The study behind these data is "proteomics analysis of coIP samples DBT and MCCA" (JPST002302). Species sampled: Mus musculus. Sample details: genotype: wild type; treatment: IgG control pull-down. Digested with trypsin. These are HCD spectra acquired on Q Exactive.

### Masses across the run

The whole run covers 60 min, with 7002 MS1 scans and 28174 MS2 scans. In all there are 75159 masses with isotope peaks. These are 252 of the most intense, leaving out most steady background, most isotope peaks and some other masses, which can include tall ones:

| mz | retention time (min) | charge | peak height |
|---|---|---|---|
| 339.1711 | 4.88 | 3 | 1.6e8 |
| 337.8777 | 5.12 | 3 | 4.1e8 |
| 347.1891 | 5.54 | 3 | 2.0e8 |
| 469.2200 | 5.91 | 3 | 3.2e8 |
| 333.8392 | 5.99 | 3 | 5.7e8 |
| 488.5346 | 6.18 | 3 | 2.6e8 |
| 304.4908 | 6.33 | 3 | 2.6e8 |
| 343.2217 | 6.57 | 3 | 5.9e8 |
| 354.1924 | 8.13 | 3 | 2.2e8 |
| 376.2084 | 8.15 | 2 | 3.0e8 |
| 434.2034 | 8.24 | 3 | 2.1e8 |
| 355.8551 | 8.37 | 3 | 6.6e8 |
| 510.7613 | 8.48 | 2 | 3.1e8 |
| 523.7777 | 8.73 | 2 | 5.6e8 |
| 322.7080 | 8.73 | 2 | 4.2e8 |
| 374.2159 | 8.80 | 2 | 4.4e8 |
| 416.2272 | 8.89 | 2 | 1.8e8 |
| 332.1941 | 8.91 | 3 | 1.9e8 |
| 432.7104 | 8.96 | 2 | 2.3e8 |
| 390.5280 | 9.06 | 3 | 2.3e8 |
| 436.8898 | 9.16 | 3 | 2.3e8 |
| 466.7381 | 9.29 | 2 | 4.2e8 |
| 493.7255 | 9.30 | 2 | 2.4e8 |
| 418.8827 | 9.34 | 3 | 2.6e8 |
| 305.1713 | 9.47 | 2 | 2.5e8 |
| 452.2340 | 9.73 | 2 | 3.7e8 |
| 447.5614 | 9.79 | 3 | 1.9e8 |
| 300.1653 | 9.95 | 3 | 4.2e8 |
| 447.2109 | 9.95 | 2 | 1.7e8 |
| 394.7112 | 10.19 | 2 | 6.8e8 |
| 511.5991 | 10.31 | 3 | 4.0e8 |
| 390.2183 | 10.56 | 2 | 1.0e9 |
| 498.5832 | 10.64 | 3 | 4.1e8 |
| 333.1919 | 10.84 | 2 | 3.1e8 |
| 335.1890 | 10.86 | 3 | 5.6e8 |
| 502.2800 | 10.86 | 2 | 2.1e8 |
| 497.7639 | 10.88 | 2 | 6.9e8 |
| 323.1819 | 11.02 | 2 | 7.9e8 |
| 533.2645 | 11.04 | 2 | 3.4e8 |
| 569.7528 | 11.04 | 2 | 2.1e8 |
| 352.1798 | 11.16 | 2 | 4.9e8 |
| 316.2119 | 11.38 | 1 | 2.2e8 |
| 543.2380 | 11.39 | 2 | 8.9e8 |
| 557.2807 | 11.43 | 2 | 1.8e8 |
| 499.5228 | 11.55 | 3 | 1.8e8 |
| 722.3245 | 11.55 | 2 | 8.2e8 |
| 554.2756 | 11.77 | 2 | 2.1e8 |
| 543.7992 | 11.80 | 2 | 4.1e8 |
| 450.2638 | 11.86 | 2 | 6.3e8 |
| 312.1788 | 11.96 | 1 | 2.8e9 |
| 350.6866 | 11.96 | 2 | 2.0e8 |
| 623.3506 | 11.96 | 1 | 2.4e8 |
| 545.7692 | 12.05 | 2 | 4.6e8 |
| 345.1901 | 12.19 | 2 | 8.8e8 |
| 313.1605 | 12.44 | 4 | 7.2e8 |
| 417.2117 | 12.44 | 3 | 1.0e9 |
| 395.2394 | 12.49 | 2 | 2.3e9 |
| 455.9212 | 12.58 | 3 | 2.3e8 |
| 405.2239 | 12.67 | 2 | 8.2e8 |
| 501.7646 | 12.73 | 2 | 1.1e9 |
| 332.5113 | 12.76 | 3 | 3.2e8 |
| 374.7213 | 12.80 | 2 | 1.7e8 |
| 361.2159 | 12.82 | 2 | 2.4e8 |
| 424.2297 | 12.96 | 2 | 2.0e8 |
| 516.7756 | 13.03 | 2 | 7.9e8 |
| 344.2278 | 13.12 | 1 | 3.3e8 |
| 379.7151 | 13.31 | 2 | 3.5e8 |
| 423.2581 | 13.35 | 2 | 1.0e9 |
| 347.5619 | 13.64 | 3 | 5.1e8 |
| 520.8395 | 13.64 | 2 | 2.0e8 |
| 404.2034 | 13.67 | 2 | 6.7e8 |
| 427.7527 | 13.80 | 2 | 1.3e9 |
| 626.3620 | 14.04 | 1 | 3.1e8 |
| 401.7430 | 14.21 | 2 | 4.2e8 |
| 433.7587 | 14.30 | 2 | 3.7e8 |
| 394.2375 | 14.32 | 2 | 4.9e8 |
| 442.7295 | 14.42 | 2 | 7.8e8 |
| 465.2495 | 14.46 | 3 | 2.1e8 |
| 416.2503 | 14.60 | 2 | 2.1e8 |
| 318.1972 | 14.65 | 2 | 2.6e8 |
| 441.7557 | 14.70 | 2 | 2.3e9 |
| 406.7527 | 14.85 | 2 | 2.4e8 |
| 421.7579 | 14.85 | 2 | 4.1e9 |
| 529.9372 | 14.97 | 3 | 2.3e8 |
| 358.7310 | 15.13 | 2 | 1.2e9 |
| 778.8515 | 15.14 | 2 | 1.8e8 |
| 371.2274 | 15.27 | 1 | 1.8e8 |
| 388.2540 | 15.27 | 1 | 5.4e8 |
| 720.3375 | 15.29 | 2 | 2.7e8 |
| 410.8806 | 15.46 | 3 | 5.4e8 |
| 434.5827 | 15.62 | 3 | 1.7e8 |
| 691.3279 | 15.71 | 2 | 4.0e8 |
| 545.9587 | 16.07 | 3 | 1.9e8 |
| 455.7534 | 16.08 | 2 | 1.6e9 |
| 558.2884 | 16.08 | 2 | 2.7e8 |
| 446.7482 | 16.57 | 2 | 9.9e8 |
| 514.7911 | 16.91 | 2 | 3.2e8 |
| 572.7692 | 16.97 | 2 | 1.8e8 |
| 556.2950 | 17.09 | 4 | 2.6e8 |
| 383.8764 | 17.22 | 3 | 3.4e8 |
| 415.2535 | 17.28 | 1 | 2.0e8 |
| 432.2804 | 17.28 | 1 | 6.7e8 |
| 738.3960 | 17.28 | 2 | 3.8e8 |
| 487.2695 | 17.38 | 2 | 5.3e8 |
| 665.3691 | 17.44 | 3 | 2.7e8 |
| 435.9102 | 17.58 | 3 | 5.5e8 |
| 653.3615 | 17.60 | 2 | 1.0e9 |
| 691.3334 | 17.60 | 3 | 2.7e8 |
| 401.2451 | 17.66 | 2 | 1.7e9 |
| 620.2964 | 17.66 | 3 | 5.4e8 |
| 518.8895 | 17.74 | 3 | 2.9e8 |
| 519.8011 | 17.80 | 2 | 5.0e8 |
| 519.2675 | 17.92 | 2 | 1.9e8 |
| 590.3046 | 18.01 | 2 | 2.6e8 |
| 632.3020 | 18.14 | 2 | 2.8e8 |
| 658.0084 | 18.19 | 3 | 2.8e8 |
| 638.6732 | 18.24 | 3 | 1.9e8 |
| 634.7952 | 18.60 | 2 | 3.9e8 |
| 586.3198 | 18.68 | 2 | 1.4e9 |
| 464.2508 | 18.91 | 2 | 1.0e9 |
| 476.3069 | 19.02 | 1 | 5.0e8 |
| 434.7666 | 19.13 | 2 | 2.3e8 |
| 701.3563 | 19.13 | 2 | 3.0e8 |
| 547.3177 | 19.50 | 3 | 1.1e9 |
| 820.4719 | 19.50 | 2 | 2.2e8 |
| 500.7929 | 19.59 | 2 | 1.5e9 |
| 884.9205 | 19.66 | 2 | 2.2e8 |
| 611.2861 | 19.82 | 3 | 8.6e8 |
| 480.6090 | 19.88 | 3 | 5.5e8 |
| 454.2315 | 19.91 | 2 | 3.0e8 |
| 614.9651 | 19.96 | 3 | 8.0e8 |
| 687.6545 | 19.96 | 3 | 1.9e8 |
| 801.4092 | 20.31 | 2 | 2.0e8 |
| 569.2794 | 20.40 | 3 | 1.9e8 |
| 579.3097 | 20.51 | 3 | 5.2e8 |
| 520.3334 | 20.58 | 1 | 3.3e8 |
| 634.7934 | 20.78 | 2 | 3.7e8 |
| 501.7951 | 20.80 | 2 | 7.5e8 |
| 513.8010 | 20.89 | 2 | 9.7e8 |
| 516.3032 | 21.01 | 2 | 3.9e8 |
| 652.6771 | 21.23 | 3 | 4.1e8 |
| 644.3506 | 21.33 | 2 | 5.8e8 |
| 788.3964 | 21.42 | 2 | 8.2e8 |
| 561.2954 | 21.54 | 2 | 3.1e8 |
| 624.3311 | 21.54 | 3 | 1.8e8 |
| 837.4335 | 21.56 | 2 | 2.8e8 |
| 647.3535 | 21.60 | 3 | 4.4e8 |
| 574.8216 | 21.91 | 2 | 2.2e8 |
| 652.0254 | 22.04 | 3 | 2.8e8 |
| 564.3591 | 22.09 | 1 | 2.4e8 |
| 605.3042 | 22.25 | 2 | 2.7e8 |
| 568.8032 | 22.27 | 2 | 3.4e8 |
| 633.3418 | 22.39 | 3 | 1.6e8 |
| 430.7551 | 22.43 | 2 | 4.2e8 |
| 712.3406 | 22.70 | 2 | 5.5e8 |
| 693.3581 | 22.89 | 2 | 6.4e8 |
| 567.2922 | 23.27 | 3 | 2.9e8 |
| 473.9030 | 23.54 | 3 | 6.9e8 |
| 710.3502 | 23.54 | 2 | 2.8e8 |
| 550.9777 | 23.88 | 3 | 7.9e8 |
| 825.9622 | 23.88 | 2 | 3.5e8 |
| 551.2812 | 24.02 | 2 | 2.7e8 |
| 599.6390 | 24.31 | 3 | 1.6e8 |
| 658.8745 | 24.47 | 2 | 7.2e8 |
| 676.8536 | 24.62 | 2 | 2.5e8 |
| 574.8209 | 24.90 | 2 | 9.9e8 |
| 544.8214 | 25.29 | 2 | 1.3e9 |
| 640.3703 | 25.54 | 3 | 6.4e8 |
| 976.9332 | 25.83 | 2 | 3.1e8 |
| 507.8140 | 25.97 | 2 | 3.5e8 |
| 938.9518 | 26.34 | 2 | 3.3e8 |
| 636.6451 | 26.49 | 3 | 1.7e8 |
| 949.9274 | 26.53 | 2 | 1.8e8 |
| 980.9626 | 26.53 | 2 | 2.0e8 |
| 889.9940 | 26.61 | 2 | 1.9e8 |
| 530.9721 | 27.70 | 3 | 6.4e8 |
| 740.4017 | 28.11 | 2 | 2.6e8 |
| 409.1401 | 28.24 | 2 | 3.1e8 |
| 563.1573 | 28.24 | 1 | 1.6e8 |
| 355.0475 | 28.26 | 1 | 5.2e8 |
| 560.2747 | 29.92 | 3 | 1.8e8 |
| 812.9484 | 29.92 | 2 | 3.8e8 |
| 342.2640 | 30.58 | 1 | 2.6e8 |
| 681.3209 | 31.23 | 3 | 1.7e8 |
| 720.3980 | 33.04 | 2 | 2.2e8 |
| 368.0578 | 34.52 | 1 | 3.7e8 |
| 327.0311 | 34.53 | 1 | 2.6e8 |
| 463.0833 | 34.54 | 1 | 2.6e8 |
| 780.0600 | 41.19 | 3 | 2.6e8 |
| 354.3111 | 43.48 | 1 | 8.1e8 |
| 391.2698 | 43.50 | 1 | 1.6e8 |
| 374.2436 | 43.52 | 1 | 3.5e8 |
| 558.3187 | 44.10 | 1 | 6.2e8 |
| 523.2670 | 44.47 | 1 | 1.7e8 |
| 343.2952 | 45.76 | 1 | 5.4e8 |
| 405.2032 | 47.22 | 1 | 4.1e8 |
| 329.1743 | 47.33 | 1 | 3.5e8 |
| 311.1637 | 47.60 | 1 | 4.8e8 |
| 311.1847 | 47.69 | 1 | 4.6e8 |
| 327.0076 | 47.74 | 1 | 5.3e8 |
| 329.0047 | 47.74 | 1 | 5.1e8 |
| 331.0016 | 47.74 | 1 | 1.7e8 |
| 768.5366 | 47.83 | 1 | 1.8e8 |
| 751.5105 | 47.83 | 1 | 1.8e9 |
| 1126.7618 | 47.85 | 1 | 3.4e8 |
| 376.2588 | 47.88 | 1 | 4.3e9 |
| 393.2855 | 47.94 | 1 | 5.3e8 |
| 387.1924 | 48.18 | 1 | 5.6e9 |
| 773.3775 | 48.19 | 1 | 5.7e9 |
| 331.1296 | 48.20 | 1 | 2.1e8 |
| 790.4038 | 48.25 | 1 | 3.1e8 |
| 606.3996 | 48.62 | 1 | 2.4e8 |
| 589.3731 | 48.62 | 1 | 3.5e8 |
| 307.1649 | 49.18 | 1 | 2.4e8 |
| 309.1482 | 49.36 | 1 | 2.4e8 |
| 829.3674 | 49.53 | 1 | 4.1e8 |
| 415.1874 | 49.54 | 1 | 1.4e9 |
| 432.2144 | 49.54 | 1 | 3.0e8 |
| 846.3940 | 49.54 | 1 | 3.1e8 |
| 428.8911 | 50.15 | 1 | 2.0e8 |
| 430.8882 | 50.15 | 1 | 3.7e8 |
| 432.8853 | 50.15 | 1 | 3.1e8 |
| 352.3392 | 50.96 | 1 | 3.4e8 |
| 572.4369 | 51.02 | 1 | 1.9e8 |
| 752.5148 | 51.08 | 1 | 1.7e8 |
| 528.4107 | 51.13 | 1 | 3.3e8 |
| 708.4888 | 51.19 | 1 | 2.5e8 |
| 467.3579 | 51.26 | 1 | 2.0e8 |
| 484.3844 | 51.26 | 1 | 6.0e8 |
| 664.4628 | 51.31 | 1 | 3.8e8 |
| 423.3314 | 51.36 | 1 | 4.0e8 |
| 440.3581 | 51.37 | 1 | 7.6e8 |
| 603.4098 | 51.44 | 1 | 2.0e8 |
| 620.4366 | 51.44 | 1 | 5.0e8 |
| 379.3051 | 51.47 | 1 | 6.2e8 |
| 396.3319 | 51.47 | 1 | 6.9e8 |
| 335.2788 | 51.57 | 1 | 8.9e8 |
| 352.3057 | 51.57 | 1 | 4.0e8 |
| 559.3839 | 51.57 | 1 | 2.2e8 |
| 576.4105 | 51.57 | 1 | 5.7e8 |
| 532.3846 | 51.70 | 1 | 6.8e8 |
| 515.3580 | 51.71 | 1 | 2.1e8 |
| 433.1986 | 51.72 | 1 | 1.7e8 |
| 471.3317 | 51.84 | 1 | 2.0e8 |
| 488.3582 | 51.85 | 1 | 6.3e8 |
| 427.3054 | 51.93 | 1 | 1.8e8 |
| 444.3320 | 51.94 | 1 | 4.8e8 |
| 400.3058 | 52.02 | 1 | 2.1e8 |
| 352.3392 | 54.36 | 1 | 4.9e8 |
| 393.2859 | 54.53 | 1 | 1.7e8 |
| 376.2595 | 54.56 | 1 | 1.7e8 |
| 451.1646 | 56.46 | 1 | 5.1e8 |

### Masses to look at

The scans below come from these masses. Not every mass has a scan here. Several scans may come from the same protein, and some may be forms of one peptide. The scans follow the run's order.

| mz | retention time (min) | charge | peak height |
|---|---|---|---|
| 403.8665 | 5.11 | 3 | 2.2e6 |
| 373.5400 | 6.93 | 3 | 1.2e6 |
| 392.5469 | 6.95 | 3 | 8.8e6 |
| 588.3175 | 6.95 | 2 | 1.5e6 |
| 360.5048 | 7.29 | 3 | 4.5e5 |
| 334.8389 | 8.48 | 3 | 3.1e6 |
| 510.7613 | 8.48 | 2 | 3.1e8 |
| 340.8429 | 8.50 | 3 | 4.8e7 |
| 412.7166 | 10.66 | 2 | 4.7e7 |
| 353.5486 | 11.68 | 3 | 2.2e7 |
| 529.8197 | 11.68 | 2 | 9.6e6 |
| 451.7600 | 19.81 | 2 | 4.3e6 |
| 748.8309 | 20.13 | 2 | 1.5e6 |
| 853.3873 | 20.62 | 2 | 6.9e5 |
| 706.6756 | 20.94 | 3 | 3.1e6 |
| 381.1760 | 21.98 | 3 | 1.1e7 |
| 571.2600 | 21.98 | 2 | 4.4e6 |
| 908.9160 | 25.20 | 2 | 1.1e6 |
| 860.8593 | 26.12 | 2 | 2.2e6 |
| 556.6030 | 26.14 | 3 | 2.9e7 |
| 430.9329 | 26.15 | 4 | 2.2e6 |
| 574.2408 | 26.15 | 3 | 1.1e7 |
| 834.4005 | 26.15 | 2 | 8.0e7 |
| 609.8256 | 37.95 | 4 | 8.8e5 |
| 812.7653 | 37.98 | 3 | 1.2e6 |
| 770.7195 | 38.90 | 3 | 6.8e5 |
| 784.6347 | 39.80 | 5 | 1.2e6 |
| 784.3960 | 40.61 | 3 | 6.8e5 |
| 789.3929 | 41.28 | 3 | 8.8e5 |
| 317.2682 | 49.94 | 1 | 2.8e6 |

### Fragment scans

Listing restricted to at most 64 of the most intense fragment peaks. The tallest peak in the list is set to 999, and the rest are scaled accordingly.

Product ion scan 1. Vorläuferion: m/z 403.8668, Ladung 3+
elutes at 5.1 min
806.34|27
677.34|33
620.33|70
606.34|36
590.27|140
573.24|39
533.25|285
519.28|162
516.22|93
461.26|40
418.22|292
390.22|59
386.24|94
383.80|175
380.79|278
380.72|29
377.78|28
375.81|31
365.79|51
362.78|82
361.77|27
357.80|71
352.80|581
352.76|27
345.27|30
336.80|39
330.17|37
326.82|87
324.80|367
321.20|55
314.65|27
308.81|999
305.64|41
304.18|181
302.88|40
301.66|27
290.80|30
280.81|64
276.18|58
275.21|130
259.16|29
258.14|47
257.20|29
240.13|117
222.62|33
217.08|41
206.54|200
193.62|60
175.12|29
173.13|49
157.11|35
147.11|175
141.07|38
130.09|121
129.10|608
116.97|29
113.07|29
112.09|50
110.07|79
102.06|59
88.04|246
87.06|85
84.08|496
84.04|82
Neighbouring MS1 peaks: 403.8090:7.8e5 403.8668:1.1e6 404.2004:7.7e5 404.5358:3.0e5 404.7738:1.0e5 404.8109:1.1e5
Matched peaks: 129.10 = y1-H2O; 84.08 = imm(K-NH3); 418.22 = b3; 533.25 = b4; 88.04 = imm(D); 304.18 = b2; 147.11 = y1; 519.28 = y4; 590.27 = b5; 275.21 = y2; 130.09 = y1-NH3; 386.24 = y3-H2O; 516.22 = b4-NH3; 87.06 = imm(N); 84.04 = imm(E-H2O); 620.33 = y5; 193.62 = y3-H2O++; 102.06 = imm(E); 390.22 = a3; 276.18 = a2; 112.09 = imm(R-NH3); 573.24 = b5-NH3; 330.17 = y6-H2O++; 677.34 = y6; 257.20 = y2-H2O; 301.66 = y5-H2O++; 806.34 = b7
Peptide: RFNDGTDEKK
Confidence: 0.99
Alternatives: none in contention
From: ATP synthase F(1) complex subunit alpha, mitochondrial (Atp5f1a, Q03265)

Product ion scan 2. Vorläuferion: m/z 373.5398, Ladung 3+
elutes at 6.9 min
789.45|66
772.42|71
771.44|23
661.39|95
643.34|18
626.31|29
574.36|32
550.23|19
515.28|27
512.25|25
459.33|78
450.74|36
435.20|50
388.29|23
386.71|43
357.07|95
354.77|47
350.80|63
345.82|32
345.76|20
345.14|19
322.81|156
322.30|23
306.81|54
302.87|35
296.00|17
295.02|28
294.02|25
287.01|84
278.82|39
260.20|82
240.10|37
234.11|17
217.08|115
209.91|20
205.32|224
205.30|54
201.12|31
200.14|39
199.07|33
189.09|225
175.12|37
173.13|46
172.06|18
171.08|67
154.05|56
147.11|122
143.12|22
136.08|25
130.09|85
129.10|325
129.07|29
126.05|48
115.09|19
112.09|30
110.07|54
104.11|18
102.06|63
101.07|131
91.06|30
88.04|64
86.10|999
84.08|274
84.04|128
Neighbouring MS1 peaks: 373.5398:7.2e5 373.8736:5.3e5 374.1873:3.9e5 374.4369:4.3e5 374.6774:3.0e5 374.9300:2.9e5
Matched peaks: 86.10 = imm(L/I); 129.10 = y1-H2O; 84.08 = imm(K-NH3); 101.07 = imm(Q); 84.04 = imm(E-H2O); 147.11 = y1; 661.39 = y6; 130.09 = y1-NH3; 260.20 = y2; 459.33 = y4; 772.42 = y7-NH3; 789.45 = y7; 88.04 = imm(D); 102.06 = imm(E); 173.13 = a2; 386.71 = y7-NH3++; 450.74 = y8-H2O++; 574.36 = y5; 201.12 = b2; 771.44 = y7-H2O; 388.29 = y3; 345.14 = internal SEQ
Peptide: ISEQSDAKLK
Confidence: 0.99
Alternatives: none in contention
From: ATP synthase F(1) complex subunit alpha, mitochondrial (Atp5f1a, Q03265)

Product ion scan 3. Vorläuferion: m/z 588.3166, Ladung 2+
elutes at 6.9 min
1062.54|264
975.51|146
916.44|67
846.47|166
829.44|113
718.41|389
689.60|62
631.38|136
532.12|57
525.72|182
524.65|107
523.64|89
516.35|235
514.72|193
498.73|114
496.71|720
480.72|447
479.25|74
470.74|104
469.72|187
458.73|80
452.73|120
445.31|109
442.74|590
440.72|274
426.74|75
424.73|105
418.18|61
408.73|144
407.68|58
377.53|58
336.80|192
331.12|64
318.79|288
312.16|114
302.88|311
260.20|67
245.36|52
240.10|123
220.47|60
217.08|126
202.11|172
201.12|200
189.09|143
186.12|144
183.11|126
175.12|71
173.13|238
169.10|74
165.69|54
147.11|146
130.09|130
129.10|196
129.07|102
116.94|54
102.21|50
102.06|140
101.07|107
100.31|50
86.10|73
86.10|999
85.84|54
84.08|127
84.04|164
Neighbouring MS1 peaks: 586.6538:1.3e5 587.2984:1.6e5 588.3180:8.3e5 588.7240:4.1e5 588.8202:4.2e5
Compared with scan 2, the neutral mass is about 57.02 Da heavier. The peaks in common include scan 2's b2, y1 and y2. Moved by the same mass: that scan's y3 to 445.31, y4 to 516.35, y5 to 631.38, y6 to 718.41, y7 to 846.47.
Matched peaks: 86.10 = imm(L/I); 718.41 = y6; 1062.54 = y9; 173.13 = a2; 516.35 = y4; 201.12 = b2; 129.10 = y1-H2O; 846.47 = y7; 84.04 = imm(E-H2O); 147.11 = y1; 975.51 = y8; 102.06 = imm(E); 631.38 = y5; 130.09 = y1-NH3; 84.08 = imm(K-NH3); 183.11 = b2-H2O; 312.16 = b3-H2O; 829.44 = y7-NH3; 445.31 = y3; 101.07 = imm(Q); 479.25 = y8-H2O++; 260.20 = y2; 916.44 = b8; 331.12 = internal QSD
Peptide: ISEQSDAK[Carbamidomethyl]LK
Confidence: 0.90
Alternatives: none in contention
From: ATP synthase F(1) complex subunit alpha, mitochondrial (Atp5f1a, Q03265)

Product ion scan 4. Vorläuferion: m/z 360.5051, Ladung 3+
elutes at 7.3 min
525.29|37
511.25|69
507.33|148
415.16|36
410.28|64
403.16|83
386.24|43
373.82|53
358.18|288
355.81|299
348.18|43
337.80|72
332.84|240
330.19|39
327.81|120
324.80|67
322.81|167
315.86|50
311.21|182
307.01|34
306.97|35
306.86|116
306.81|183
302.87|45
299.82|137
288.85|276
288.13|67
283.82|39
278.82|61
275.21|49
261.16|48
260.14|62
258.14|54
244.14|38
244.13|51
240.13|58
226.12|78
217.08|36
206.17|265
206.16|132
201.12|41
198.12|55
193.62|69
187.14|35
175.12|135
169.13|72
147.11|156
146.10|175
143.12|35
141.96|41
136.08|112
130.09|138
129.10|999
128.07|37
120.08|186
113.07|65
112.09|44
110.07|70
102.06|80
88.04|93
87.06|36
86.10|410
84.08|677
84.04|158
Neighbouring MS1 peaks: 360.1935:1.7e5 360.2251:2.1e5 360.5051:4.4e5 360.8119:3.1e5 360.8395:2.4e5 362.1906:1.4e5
Matched peaks: 129.10 = y1-H2O; 84.08 = imm(K-NH3); 120.08 = imm(F); 146.10 = a1; 84.04 = imm(E-H2O); 147.11 = y1; 130.09 = y1-NH3; 88.04 = imm(D); 403.16 = b3; 102.06 = imm(E); 193.62 = y3-H2O++; 288.13 = b2; 260.14 = y4++; 275.21 = y2; 386.24 = y3-H2O; 87.06 = imm(N)
Peptide: [Delta:H(2)C(2)]-FNDGTDEKK
Confidence: 0.40
Alternatives: none in contention
From: ATP synthase F(1) complex subunit alpha, mitochondrial (Atp5f1a, Q03265), if the peptide is right

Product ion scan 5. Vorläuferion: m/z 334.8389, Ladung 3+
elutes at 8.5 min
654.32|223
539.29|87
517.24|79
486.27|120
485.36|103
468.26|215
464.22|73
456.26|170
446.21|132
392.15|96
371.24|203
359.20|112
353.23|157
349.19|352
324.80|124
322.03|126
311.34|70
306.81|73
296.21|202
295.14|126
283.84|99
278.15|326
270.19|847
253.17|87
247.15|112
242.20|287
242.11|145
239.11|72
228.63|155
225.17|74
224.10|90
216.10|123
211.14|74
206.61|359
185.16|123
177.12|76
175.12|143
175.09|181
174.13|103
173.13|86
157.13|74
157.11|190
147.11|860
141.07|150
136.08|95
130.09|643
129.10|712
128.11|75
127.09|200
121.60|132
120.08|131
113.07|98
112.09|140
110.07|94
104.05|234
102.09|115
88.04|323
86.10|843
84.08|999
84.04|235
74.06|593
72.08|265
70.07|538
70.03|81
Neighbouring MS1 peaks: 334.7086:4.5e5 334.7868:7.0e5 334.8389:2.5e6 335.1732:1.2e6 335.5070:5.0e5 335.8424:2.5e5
Matched peaks: -
Peptide: unidentified

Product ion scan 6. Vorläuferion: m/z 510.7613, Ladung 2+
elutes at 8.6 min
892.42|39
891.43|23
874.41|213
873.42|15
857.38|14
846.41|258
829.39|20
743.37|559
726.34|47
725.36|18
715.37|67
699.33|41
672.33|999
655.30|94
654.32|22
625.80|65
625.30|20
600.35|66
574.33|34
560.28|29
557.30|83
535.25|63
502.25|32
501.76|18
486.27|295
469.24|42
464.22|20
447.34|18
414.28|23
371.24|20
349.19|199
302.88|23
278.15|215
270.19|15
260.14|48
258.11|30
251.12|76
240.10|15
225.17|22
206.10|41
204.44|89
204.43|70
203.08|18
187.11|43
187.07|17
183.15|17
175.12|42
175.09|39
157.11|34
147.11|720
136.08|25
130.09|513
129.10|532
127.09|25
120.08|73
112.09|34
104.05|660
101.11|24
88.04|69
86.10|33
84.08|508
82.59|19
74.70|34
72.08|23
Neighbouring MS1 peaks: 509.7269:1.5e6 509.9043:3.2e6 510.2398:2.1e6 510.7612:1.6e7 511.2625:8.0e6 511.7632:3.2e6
Matched peaks: 672.33 = b6; 147.11 = y1; 104.05 = imm(M); 743.37 = b7; 129.10 = y1-H2O; 130.09 = y1-NH3; 84.08 = imm(K-NH3); 486.27 = b4; 846.41 = a8; 278.15 = y2; 874.41 = b8; 349.19 = y3; 655.30 = b6-NH3; 557.30 = b5; 88.04 = imm(D); 715.37 = a7; 535.25 = y5; 260.14 = y2-H2O; 726.34 = b7-NH3; 469.24 = b4-NH3; 175.09 = internal AM-CO; 112.09 = imm(R-NH3); 86.10 = imm(L/I); 502.25 = prec-NH3++; 258.11 = internal ADA; 101.11 = imm(K); 654.32 = b6-H2O; 371.24 = b3; 464.22 = y4; 725.36 = b7-H2O; 501.76 = prec-H2O++; 203.08 = internal AM; 187.07 = internal DA; 270.19 = b2; 857.38 = b8-NH3
Peptide: RLTDADAMK
Confidence: 0.99
Alternatives: none in contention
From: ATP synthase F(1) complex subunit alpha, mitochondrial (Atp5f1a, Q03265)

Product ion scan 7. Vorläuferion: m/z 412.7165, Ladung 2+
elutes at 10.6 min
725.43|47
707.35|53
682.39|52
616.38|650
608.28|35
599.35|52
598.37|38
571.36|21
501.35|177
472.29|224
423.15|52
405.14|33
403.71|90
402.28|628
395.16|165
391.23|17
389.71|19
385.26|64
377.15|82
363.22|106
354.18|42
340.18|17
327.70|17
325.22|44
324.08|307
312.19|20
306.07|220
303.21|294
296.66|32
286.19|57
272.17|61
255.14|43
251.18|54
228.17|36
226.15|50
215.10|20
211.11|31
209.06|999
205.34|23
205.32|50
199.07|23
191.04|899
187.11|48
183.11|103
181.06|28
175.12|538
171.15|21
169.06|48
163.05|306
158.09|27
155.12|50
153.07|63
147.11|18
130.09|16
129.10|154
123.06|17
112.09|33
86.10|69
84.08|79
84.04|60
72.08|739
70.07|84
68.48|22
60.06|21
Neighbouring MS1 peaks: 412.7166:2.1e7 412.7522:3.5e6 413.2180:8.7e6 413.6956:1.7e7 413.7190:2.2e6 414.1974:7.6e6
Matched peaks: 209.06 = b2; 191.04 = b2-H2O; 72.08 = imm(V); 616.38 = y5; 402.28 = y3; 175.12 = y1; 324.08 = b3; 303.21 = y2; 306.07 = b3-H2O; 501.35 = y4; 395.16 = a4; 403.71 = prec-H2O++; 84.08 = imm(K-NH3); 385.26 = y3-NH3; 286.19 = y2-NH3; 251.18 = y4++; 423.15 = b4; 599.35 = y5-NH3; 187.11 = internal DV-CO; 598.37 = y5-H2O; 228.17 = internal VK; 112.09 = imm(R-NH3); 405.14 = b4-H2O; 181.06 = a2; 158.09 = y1-NH3; 215.10 = internal DV
Peptide: EGDVVKR + a sodium ion in place of a proton (+21.982 Da) (site open)
Confidence: 0.90
Alternatives: none in contention
From: ATP synthase F(1) complex subunit alpha, mitochondrial (Atp5f1a, Q03265)

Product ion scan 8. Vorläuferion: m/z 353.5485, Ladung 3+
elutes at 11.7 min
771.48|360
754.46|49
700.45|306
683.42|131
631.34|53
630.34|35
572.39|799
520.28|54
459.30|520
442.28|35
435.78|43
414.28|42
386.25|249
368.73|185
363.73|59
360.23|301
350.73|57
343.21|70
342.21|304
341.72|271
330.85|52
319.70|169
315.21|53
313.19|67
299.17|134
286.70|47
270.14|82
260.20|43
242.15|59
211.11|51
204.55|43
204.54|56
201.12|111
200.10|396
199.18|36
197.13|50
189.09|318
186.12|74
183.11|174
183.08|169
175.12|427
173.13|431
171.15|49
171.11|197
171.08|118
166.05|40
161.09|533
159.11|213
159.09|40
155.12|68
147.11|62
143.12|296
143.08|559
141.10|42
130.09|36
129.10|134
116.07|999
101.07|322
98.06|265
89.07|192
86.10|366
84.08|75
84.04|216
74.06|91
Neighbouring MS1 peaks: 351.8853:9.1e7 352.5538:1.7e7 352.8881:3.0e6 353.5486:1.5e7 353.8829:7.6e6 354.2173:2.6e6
Matched peaks: 572.39 = y4; 161.09 = a2; 459.30 = y3; 173.13 = internal TV-CO; 175.12 = y1; 200.10 = internal AQ; 86.10 = imm(L/I); 771.48 = y6; 101.07 = imm(Q); 189.09 = b2; 700.45 = y5; 342.21 = y5-NH3++; 360.23 = y2; 143.12 = internal VA-CO; 386.25 = y6++; 84.04 = imm(Q-NH3); 171.11 = internal VA; 183.11 = internal TV-H2O; 299.17 = internal VAQ; 683.42 = y5-NH3; 171.08 = b2-H2O; 201.12 = internal TV; 74.06 = imm(T); 270.14 = b3-H2O; 343.21 = y2-NH3; 313.19 = internal AQL; 242.15 = internal QL; 350.73 = y5++; 754.46 = y6-NH3; 286.70 = y4++; 435.78 = y7++; 442.28 = y3-NH3
Peptide: STVAQLVK[Carbamidomethyl]R
Confidence: 0.90
Alternatives: none in contention
From: ATP synthase F(1) complex subunit alpha, mitochondrial (Atp5f1a, Q03265)

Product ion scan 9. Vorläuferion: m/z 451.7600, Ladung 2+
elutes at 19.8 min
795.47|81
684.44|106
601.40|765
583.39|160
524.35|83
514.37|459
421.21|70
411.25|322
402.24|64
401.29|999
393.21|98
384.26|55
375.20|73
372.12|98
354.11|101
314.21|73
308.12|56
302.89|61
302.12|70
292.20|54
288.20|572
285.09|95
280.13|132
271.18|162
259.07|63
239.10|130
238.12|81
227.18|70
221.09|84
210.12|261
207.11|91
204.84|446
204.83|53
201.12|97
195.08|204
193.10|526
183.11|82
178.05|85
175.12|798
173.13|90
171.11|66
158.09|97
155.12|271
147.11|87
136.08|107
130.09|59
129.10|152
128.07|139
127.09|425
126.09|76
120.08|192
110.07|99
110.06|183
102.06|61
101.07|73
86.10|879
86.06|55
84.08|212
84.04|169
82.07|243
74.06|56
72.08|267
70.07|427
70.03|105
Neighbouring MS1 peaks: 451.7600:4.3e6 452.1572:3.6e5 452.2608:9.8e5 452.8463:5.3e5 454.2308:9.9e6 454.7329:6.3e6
Matched peaks: 401.29 = y3; 86.10 = imm(L/I); 175.12 = y1; 601.40 = y5; 288.20 = y2; 514.37 = y4; 127.09 = a1; 84.04 = imm(Q-NH3); 271.18 = y2-NH3; 583.39 = y5-H2O; 684.44 = y6-CH4SO; 372.12 = b3-NH3; 201.12 = internal SL; 158.09 = y1-NH3; 285.09 = b2-NH3; 173.13 = internal SL-CO; 183.11 = internal SL-H2O; 238.12 = b2-CH4SO; 314.21 = internal SLL; 101.07 = imm(Q); 227.18 = internal LL; 302.12 = b2; 384.26 = y3-NH3; 292.20 = y5-H2O++
Peptide: [Delta:H(2)C(2)]-QM[Oxidation]SLLLR
Confidence: 0.90
Alternatives: none in contention
From: ATP synthase F(1) complex subunit alpha, mitochondrial (Atp5f1a, Q03265)

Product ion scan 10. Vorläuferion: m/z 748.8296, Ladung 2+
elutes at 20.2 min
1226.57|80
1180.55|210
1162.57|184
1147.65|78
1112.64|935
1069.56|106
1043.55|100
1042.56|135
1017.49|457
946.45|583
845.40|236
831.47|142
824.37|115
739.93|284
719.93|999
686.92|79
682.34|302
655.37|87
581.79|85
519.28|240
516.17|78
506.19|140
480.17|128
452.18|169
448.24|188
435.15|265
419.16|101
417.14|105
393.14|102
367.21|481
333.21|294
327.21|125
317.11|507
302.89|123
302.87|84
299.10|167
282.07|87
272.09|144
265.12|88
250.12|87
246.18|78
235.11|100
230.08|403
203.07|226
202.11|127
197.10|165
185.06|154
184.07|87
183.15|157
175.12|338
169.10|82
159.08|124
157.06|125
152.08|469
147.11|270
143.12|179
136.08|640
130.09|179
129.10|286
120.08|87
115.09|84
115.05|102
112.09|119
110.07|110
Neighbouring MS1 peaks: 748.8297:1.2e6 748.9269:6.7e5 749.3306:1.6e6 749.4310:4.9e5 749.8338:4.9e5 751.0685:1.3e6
Matched peaks: 136.08 = imm(Y); 946.45 = y8; 317.11 = b3; 1017.49 = y9; 682.34 = y6; 333.21 = y3; 129.10 = y1-H2O; 147.11 = y1; 519.28 = y5; 845.40 = y7; 203.07 = b2; 1180.55 = y10; 448.24 = y4; 130.09 = y1-NH3; 452.18 = a4; 299.10 = b3-H2O; 185.06 = b2-H2O; 480.17 = b4; 246.18 = y2
Peptide: [Formyl]-SSNYATYYADSVK
Confidence: 0.40
Alternatives: S[Formyl]SNYATYYADSVK - 0.25; SS[Formyl]NYATYYADSVK - 0.25
Localization is not certain.
From: a variant or close relative of Igh protein (Igh, Q66K04)

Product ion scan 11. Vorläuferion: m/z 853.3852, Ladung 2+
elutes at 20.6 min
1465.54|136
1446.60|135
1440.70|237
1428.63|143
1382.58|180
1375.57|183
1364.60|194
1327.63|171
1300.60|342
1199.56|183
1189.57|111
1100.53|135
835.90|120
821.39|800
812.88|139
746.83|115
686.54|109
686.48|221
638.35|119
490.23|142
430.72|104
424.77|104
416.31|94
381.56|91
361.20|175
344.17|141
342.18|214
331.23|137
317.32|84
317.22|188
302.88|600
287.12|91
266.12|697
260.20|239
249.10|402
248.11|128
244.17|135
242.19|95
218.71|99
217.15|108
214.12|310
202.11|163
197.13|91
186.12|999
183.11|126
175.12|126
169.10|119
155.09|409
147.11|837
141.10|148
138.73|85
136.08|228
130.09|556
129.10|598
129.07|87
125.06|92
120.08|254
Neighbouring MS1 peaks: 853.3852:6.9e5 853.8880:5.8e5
Matched peaks: 186.12 = a2; 147.11 = y1; 821.39 = prec-CH4SO++; 129.10 = y1-H2O; 130.09 = y1-NH3; 1300.60 = y12-CH4SO; 214.12 = b2; 120.08 = imm(F); 260.20 = y2; 342.18 = b3; 1364.60 = y12; 317.22 = y3; 1382.58 = b13-CH4SO; 1446.60 = b13; 638.35 = y6; 746.83 = y13++; 242.19 = y2-H2O
Peptide: NVQAEEM[Oxidation]VEFSSGLK + a sodium ion in place of a proton (+21.982 Da) (site open)
Confidence: 0.40
Alternatives: none in contention
From: ATP synthase F(1) complex subunit alpha, mitochondrial (Atp5f1a, Q03265), if the peptide is right

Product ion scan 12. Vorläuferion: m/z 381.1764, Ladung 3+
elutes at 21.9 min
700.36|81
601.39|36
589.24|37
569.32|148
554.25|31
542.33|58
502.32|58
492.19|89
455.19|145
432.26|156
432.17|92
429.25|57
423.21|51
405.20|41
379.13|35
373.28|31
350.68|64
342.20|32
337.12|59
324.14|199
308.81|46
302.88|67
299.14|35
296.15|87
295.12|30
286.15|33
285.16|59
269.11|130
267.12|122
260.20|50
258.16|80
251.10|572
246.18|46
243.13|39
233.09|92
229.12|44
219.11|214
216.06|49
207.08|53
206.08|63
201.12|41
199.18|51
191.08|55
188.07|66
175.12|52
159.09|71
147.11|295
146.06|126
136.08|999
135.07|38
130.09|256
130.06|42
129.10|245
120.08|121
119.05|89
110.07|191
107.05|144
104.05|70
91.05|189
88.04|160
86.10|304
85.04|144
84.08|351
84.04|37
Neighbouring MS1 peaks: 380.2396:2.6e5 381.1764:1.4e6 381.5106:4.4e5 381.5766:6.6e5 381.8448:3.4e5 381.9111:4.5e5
Matched peaks: 136.08 = imm(Y); 251.10 = a2; 84.08 = imm(K-NH3); 147.11 = y1; 130.09 = y1-NH3; 129.10 = y1-H2O; 324.14 = internal HW; 110.07 = imm(H); 88.04 = a1; 432.26 = y3; 569.32 = y4; 455.19 = internal MHW; 269.11 = internal MH; 432.17 = internal YMH; 296.15 = internal HW-CO; 700.36 = y5; 258.16 = internal WV-CO; 159.09 = imm(W); 104.05 = imm(M); 350.68 = y5++; 285.16 = y4++; 423.21 = internal HWV; 246.18 = y2; 286.15 = internal WV; 554.25 = internal MHWV
Peptide: DYYMHWVK
Confidence: 0.99
Alternatives: none in contention
From: Igh protein (Igh, Q6PJA7)

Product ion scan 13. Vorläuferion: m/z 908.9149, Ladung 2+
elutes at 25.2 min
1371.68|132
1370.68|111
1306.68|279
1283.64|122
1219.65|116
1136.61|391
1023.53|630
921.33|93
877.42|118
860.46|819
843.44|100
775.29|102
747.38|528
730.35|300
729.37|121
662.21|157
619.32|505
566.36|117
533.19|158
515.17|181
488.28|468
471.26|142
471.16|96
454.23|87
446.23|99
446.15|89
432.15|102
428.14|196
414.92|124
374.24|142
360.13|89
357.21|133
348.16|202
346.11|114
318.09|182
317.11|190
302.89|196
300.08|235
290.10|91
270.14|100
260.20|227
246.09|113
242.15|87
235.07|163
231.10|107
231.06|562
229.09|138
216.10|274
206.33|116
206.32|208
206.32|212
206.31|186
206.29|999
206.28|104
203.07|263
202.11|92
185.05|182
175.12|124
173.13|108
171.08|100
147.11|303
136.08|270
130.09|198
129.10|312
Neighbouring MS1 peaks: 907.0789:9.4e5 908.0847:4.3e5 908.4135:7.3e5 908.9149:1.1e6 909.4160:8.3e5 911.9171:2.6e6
Matched peaks: 860.46 = y7; 1023.53 = y8; 231.06 = b2; 747.38 = y6; 619.32 = y5; 488.28 = y4; 1136.61 = y9; 129.10 = y1-H2O; 147.11 = y1; 730.35 = y6-NH3; 1306.68 = y11-CH4SO; 216.10 = internal SQ; 136.08 = imm(Y); 203.07 = a2; 300.08 = b3-H2O; 260.20 = y2; 348.16 = internal SM[Oxidation]L; 130.09 = y1-NH3; 428.14 = b4-H2O; 318.09 = b3; 515.17 = b5-H2O; 235.07 = internal SM[Oxidation]; 533.19 = b5; 662.21 = b6-H2O; 374.24 = y3; 471.26 = y4-NH3; 229.09 = internal NN; 357.21 = y3-NH3; 1371.68 = y11 isotope; 1283.64 = y10; 1219.65 = y10-CH4SO; 246.09 = internal MN; 1370.68 = y11; 775.29 = b7-H2O; 843.44 = y7-NH3; 290.10 = a3; 446.15 = b4; 360.13 = internal MNN; 242.15 = internal LQ
Peptide: DDSQSM[Oxidation]LYLQMNNLK selected as M+1
Confidence: 0.90
Alternatives: none in contention
From: Igh protein (Igh, Q66K04)

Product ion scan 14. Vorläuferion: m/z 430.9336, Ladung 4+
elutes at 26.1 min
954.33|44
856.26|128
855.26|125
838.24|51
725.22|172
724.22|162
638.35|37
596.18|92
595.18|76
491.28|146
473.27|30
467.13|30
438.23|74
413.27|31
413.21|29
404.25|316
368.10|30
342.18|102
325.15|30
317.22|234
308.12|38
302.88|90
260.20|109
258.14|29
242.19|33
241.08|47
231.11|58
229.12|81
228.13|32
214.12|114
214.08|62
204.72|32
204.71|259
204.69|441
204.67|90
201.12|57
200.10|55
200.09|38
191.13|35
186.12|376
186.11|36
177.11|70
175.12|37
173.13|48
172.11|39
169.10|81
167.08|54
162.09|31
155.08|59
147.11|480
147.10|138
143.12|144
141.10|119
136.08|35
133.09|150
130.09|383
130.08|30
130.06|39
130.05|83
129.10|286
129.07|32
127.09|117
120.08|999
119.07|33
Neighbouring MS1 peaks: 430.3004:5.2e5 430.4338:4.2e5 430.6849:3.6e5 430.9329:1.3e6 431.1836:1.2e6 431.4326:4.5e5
Matched peaks: 120.08 = imm(F); 147.11 = y1; 130.09 = y1-NH3; 186.12 = a2; 404.25 = y4; 129.10 = y1-H2O; 317.22 = y3; 724.22 = b6; 491.28 = y5; 856.26 = b7 isotope; 855.26 = b7; 214.12 = b2; 260.20 = y2; 342.18 = b3; 229.12 = internal VE; 595.18 = b5; 201.12 = internal VE-CO; 200.10 = internal QA; 838.24 = b7-NH3; 954.33 = b8; 172.11 = internal QA-CO; 638.35 = y6; 242.19 = y2-H2O; 228.13 = internal VQ; 473.27 = y5-H2O; 325.15 = b3-NH3; 413.21 = b4; 258.14 = internal SGL
Peptide: NVQAEEMVEFSSGLK with an iron(III) ion in place of three protons (+52.911 Da); the site is not settled
Confidence: 0.90
Alternatives: none in contention
From: ATP synthase F(1) complex subunit alpha, mitochondrial (Atp5f1a, Q03265)

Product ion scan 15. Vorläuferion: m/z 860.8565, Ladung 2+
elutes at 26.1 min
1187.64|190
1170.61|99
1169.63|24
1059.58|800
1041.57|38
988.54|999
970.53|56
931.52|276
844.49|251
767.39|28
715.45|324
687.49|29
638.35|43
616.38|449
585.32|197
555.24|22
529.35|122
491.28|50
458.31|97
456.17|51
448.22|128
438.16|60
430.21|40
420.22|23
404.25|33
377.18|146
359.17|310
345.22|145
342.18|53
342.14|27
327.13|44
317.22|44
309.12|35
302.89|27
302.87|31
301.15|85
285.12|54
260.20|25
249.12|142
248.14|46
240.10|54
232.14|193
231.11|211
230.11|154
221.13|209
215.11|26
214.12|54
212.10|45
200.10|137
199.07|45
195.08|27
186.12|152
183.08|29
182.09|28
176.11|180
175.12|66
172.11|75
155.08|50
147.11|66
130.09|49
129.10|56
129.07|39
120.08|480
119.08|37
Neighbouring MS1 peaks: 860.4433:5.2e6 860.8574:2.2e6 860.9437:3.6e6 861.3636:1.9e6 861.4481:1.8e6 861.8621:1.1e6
Matched peaks: 120.08 = imm(F); 186.12 = a2; 147.11 = y1; 129.10 = y1-H2O; 214.12 = b2; 342.18 = b3; 491.28 = y5; 130.09 = y1-NH3; 317.22 = y3; 638.35 = y6; 404.25 = y4; 767.39 = y7; 260.20 = y2
Peptide: NVQAEEMVEFSSGLK and an iron(III) ion in place of three protons (+52.911 Da), position not fixed by the fragments
Confidence: 0.40
Alternatives: none in contention
From: ATP synthase F(1) complex subunit alpha, mitochondrial (Atp5f1a, Q03265), if the peptide is right

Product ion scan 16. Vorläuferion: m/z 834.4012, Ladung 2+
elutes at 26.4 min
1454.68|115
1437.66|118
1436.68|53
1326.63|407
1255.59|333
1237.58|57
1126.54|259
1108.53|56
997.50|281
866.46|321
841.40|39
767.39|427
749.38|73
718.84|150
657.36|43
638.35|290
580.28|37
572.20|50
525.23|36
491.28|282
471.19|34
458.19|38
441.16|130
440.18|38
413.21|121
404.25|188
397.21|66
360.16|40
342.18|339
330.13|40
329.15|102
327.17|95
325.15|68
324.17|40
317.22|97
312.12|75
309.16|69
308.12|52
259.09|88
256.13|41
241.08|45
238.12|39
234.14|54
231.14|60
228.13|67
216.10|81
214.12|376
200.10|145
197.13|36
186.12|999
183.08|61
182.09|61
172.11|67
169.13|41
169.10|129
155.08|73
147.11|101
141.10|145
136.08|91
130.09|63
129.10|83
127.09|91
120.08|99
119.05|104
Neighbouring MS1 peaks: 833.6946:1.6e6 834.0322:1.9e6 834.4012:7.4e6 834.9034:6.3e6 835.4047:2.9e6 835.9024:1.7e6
Compared with scan 14, this peptide measures about 52.92 Da lighter. Recurring here: scan 14's b2, b3, b4, y1, y3, y4, y5 and y6.
Matched peaks: 186.12 = a2; 767.39 = y7; 1326.63 = y12; 214.12 = b2; 342.18 = b3; 1255.59 = y11; 866.46 = y8; 638.35 = y6; 491.28 = y5; 997.50 = y9; 1126.54 = y10; 404.25 = y4; 718.84 = y13-H2O++; 200.10 = internal QA; 413.21 = b4; 1437.66 = y13-NH3; 1454.68 = y13; 329.15 = internal QAE; 147.11 = y1; 120.08 = imm(F); 317.22 = y3; 259.09 = internal EE; 129.10 = y1-H2O; 312.12 = internal AEE-H2O; 749.38 = y7-H2O; 325.15 = b3-NH3; 172.11 = internal QA-CO; 228.13 = internal VQ; 130.09 = y1-NH3; 1237.58 = y11-H2O; 1108.53 = y10-H2O; 1436.68 = y13-H2O; 241.08 = internal EE-H2O; 360.16 = internal EMV; 324.17 = b3-H2O; 330.13 = internal AEE; 458.19 = internal QAEE; 525.23 = b5-NH3
Peptide: NVQAEEMVEFSSGLK
Confidence: 0.99
Alternatives: none in contention
From: ATP synthase F(1) complex subunit alpha, mitochondrial (Atp5f1a, Q03265)

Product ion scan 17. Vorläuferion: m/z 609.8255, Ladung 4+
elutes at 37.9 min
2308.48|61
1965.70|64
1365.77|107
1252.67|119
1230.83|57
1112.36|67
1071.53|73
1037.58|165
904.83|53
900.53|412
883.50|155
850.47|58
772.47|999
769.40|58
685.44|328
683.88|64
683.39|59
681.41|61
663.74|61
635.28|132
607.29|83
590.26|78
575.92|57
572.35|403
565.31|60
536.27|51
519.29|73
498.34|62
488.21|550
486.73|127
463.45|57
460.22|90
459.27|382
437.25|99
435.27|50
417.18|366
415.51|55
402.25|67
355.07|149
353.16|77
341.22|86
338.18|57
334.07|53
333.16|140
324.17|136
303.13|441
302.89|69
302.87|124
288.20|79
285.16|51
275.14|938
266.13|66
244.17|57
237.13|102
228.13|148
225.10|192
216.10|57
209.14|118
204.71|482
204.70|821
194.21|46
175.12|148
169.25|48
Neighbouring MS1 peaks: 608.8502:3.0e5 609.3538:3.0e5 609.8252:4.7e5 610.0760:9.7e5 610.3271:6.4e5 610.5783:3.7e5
Matched peaks: 772.47 = y7; 275.14 = a2; 488.21 = b4; 303.13 = b2; 900.53 = y8; 572.35 = y5; 459.27 = y4; 417.18 = b3; 685.44 = y6; 225.10 = internal SH; 1037.58 = y9; 883.50 = y8-NH3; 228.13 = internal NI; 175.12 = y1; 333.16 = internal NAF; 324.17 = internal SHV; 635.28 = b5; 486.73 = b8++; 1252.67 = y11; 209.14 = internal HV-CO; 237.13 = internal HV; 437.25 = internal LSHV; 460.22 = a4; 607.29 = a5; 288.20 = y2; 353.16 = internal SQH; 1071.53 = b9; 519.29 = y9++; 402.25 = y3; 266.13 = internal QH; 683.39 = y12++; 338.18 = internal LSH; 216.10 = internal SQ; 536.27 = b9++; 285.16 = internal LGN
Peptide: [Delta:H(2)C(2)]-FENAFLSHVISQHQSLLGNIR
Confidence: 0.90
Alternatives: none in contention
From: ATP synthase F(1) complex subunit alpha, mitochondrial (Atp5f1a, Q03265)

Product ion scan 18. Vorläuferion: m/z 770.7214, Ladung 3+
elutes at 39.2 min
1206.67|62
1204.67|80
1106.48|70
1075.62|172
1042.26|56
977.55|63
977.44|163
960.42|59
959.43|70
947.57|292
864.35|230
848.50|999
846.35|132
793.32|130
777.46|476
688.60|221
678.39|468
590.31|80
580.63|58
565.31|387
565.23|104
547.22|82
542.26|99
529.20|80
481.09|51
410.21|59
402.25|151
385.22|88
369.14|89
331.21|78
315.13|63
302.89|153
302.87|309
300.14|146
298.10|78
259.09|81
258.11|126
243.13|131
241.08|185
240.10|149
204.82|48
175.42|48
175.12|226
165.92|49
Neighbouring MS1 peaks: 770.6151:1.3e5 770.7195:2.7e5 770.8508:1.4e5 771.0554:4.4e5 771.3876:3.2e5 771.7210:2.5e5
Matched peaks: 848.50 = y8; 777.46 = y7; 678.39 = y6; 565.31 = y5; 947.57 = y9; 864.35 = b8; 175.12 = y1; 241.08 = internal EE-H2O; 1075.62 = y10; 977.44 = b9; 402.25 = y4; 240.10 = internal EQ-H2O; 300.14 = internal PMA; 846.35 = b8-H2O; 243.13 = internal IE; 793.32 = b7; 258.11 = internal EQ; 565.23 = b5; 542.26 = internal PMAIE; 385.22 = y4-NH3; 547.22 = b5-H2O; 259.09 = internal EE; 1204.67 = y11; 331.21 = y3; 298.10 = b3-NH3; 959.43 = b9-H2O; 1106.48 = b10; 315.13 = b3; 960.42 = b9-NH3
Peptide: QGQ[Deamidated]YSPMAIEEQVAVIYAGVR
Confidence: 0.75
Alternatives: Q[Deamidated]GQYSPMAIEEQVAVIYAGVR - 0.20
Localization is not certain.
From: ATP synthase F(1) complex subunit alpha, mitochondrial (Atp5f1a, Q03265)

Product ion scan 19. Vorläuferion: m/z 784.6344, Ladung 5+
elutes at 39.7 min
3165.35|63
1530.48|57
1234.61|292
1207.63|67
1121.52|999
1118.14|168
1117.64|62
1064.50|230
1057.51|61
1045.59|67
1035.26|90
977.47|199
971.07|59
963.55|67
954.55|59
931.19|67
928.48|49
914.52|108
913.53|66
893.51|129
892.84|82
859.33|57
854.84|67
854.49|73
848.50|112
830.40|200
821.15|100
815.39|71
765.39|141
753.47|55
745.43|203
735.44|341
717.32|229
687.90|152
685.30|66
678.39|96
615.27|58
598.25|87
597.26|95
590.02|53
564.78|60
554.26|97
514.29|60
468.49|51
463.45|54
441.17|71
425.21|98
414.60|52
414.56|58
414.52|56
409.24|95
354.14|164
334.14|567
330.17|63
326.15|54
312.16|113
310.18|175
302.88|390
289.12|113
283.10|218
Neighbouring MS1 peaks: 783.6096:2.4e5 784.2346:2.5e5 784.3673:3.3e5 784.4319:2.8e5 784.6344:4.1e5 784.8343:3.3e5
Matched peaks: -
Peptide: no reliable match

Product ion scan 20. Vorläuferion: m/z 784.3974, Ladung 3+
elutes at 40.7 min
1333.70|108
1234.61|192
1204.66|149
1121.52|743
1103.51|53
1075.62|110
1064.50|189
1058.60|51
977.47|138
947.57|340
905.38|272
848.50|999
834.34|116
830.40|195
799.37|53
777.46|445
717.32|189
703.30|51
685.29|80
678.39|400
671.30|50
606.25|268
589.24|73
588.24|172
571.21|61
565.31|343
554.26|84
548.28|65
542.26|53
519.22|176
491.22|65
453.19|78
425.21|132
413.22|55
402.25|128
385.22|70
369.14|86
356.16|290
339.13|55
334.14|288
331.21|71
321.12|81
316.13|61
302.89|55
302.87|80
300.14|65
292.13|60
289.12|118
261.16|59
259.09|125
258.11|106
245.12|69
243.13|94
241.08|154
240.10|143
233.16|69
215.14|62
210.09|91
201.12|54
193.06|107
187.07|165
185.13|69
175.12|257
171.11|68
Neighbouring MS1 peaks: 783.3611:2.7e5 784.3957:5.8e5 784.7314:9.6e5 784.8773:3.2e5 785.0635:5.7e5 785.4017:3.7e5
Matched peaks: 848.50 = y8; 777.46 = y7; 678.39 = y6; 565.31 = y5; 947.57 = y9; 356.16 = b3; 905.38 = b8; 606.25 = b5; 175.12 = y1; 519.22 = b4; 588.24 = b5-H2O; 241.08 = internal EE-H2O; 1204.66 = y11; 240.10 = internal EQ-H2O; 402.25 = y4; 259.09 = internal EE; 834.34 = b7; 1075.62 = y10; 1333.70 = y12; 258.11 = internal EQ; 243.13 = internal IE; 210.09 = b2-H2O; 685.29 = b6-H2O; 331.21 = y3; 385.22 = y4-NH3; 185.13 = internal AI; 171.11 = internal VA; 548.28 = y5-NH3; 491.22 = a4; 300.14 = internal PMA; 215.14 = internal IE-CO; 316.13 = internal SPM; 292.13 = internal QY; 339.13 = b3-NH3; 413.22 = internal PMAI; 542.26 = internal PMAIE; 1058.60 = y10-NH3; 703.30 = b6; 671.30 = internal PMAIEE
Peptide: [Acetyl]-QGQYSPMAIEEQVAVIYAGVR
Confidence: 0.90
Alternatives: none in contention
From: ATP synthase F(1) complex subunit alpha, mitochondrial (Atp5f1a, Q03265)

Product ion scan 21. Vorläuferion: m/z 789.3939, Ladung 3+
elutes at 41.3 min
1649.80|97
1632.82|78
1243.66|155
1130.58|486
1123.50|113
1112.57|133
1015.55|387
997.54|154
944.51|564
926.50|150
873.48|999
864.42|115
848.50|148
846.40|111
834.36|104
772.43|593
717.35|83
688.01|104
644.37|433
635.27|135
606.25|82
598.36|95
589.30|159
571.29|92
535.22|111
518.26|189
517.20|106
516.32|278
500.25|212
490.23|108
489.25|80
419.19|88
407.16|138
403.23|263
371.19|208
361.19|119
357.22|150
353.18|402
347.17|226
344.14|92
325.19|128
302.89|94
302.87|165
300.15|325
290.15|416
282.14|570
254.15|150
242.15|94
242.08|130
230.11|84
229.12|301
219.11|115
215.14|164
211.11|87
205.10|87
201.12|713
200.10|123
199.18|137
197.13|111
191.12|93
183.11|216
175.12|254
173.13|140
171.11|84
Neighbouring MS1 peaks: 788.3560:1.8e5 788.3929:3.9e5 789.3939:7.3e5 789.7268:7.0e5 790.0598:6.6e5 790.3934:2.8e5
Matched peaks: 873.48 = y7; 201.12 = a2; 772.43 = y6; 282.14 = b3-H2O; 944.51 = y8; 1130.58 = y10; 644.37 = y5; 290.15 = y2; 353.18 = b4-H2O; 1015.55 = y9; 300.15 = b3; 229.12 = b2; 516.32 = y4; 403.23 = y3; 175.12 = y1; 347.17 = internal FAQ; 500.25 = b5-H2O; 371.19 = b4; 518.26 = b5; 589.30 = b6; 1243.66 = y11; 997.54 = y9-H2O; 926.50 = y8-H2O; 407.16 = internal FGSD; 1112.57 = y10-H2O; 200.10 = internal AQ; 361.19 = internal AAFA; 219.11 = internal AF; 864.42 = b8; 1123.50 = b11; 1649.80 = y15; 242.15 = internal QL; 191.12 = internal AF-CO; 344.14 = internal DLD; 571.29 = b6-H2O; 205.10 = internal FG; 211.11 = b2-H2O; 171.11 = internal VA; 230.11 = internal TQ; 717.35 = b7
Peptide: EVAAFAQFGSDLDAATQQLLS[Formyl]R
Confidence: 0.90
Alternatives: none in contention
From: ATP synthase F(1) complex subunit alpha, mitochondrial (Atp5f1a, Q03265)

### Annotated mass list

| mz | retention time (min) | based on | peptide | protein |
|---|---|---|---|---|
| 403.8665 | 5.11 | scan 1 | RFNDGTDEKK | Atp5f1a |
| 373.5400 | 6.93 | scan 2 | ISEQSDAKLK | Atp5f1a |
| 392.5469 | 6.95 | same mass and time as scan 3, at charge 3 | ISEQSDAK[Carbamidomethyl]LK | Atp5f1a |
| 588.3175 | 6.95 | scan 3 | ISEQSDAK[Carbamidomethyl]LK | Atp5f1a |
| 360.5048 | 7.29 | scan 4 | [Delta:H(2)C(2)]-FNDGTDEKK (only a guess) | Atp5f1a, if the peptide is right |
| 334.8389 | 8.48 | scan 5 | unlabelled | - |
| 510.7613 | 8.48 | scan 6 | RLTDADAMK | Atp5f1a |
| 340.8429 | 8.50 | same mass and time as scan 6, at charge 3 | RLTDADAMK | Atp5f1a |
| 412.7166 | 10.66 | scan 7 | EGDVVKR plus a sodium ion in place of a proton (+21.982 Da), site not determined | Atp5f1a |
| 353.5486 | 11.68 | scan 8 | STVAQLVK[Carbamidomethyl]R | Atp5f1a |
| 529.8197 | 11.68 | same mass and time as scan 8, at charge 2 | STVAQLVK[Carbamidomethyl]R | Atp5f1a |
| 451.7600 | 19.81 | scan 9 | [Delta:H(2)C(2)]-QM[Oxidation]SLLLR | Atp5f1a |
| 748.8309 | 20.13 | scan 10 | [Formyl]-SSNYATYYADSVK (site uncertain) | a variant or close relative of Igh |
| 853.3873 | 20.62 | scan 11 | NVQAEEM[Oxidation]VEFSSGLK with a sodium ion in place of a proton (+21.982 Da) (unlocalised) (only a guess) | Atp5f1a, if the peptide is right |
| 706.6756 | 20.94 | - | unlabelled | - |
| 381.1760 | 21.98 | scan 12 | DYYMHWVK | Igh |
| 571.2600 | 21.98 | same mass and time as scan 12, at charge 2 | DYYMHWVK | Igh |
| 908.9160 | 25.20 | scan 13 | DDSQSM[Oxidation]LYLQMNNLK selected as M+1 | Igh |
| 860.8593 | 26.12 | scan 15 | NVQAEEMVEFSSGLK with an iron(III) ion in place of three protons (+52.911 Da) (unlocalised) (only a guess) | Atp5f1a, if the peptide is right |
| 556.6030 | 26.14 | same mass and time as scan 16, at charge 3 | NVQAEEMVEFSSGLK | Atp5f1a |
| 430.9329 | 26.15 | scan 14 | NVQAEEMVEFSSGLK and an iron(III) ion in place of three protons (+52.911 Da), position not fixed by the fragments | Atp5f1a |
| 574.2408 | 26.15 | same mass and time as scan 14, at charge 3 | NVQAEEMVEFSSGLK and an iron(III) ion in place of three protons (+52.911 Da), position not fixed by the fragments | Atp5f1a |
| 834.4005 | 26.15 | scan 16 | NVQAEEMVEFSSGLK | Atp5f1a |
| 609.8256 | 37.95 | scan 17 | [Delta:H(2)C(2)]-FENAFLSHVISQHQSLLGNIR | Atp5f1a |
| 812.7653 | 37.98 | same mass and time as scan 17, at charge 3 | [Delta:H(2)C(2)]-FENAFLSHVISQHQSLLGNIR | Atp5f1a |
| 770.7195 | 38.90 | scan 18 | QGQ[Deamidated]YSPMAIEEQVAVIYAGVR (site uncertain) | Atp5f1a |
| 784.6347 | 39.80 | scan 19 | unlabelled | - |
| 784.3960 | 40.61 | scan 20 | [Acetyl]-QGQYSPMAIEEQVAVIYAGVR | Atp5f1a |
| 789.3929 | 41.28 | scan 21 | EVAAFAQFGSDLDAATQQLLS[Formyl]R | Atp5f1a |
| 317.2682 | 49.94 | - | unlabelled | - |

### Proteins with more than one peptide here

- Scans 1, 2, 3, 6, 7, 8, 9, 14, 16, 17, 18, 20 and 21: 10 peptides of ATP synthase F(1) complex subunit alpha, mitochondrial (Atp5f1a, Q03265). These scans cover residues 89-103, 127-133, 231-240, 254-270, 323-329, 442-463, 473-493, 507-527 and 532-541 of its 553 residues. Scans 4, 11 and 15 may belong here too.
- Scans 10 and 13: 2 peptides of Igh protein (Igh, Q66K04) or of its close relatives.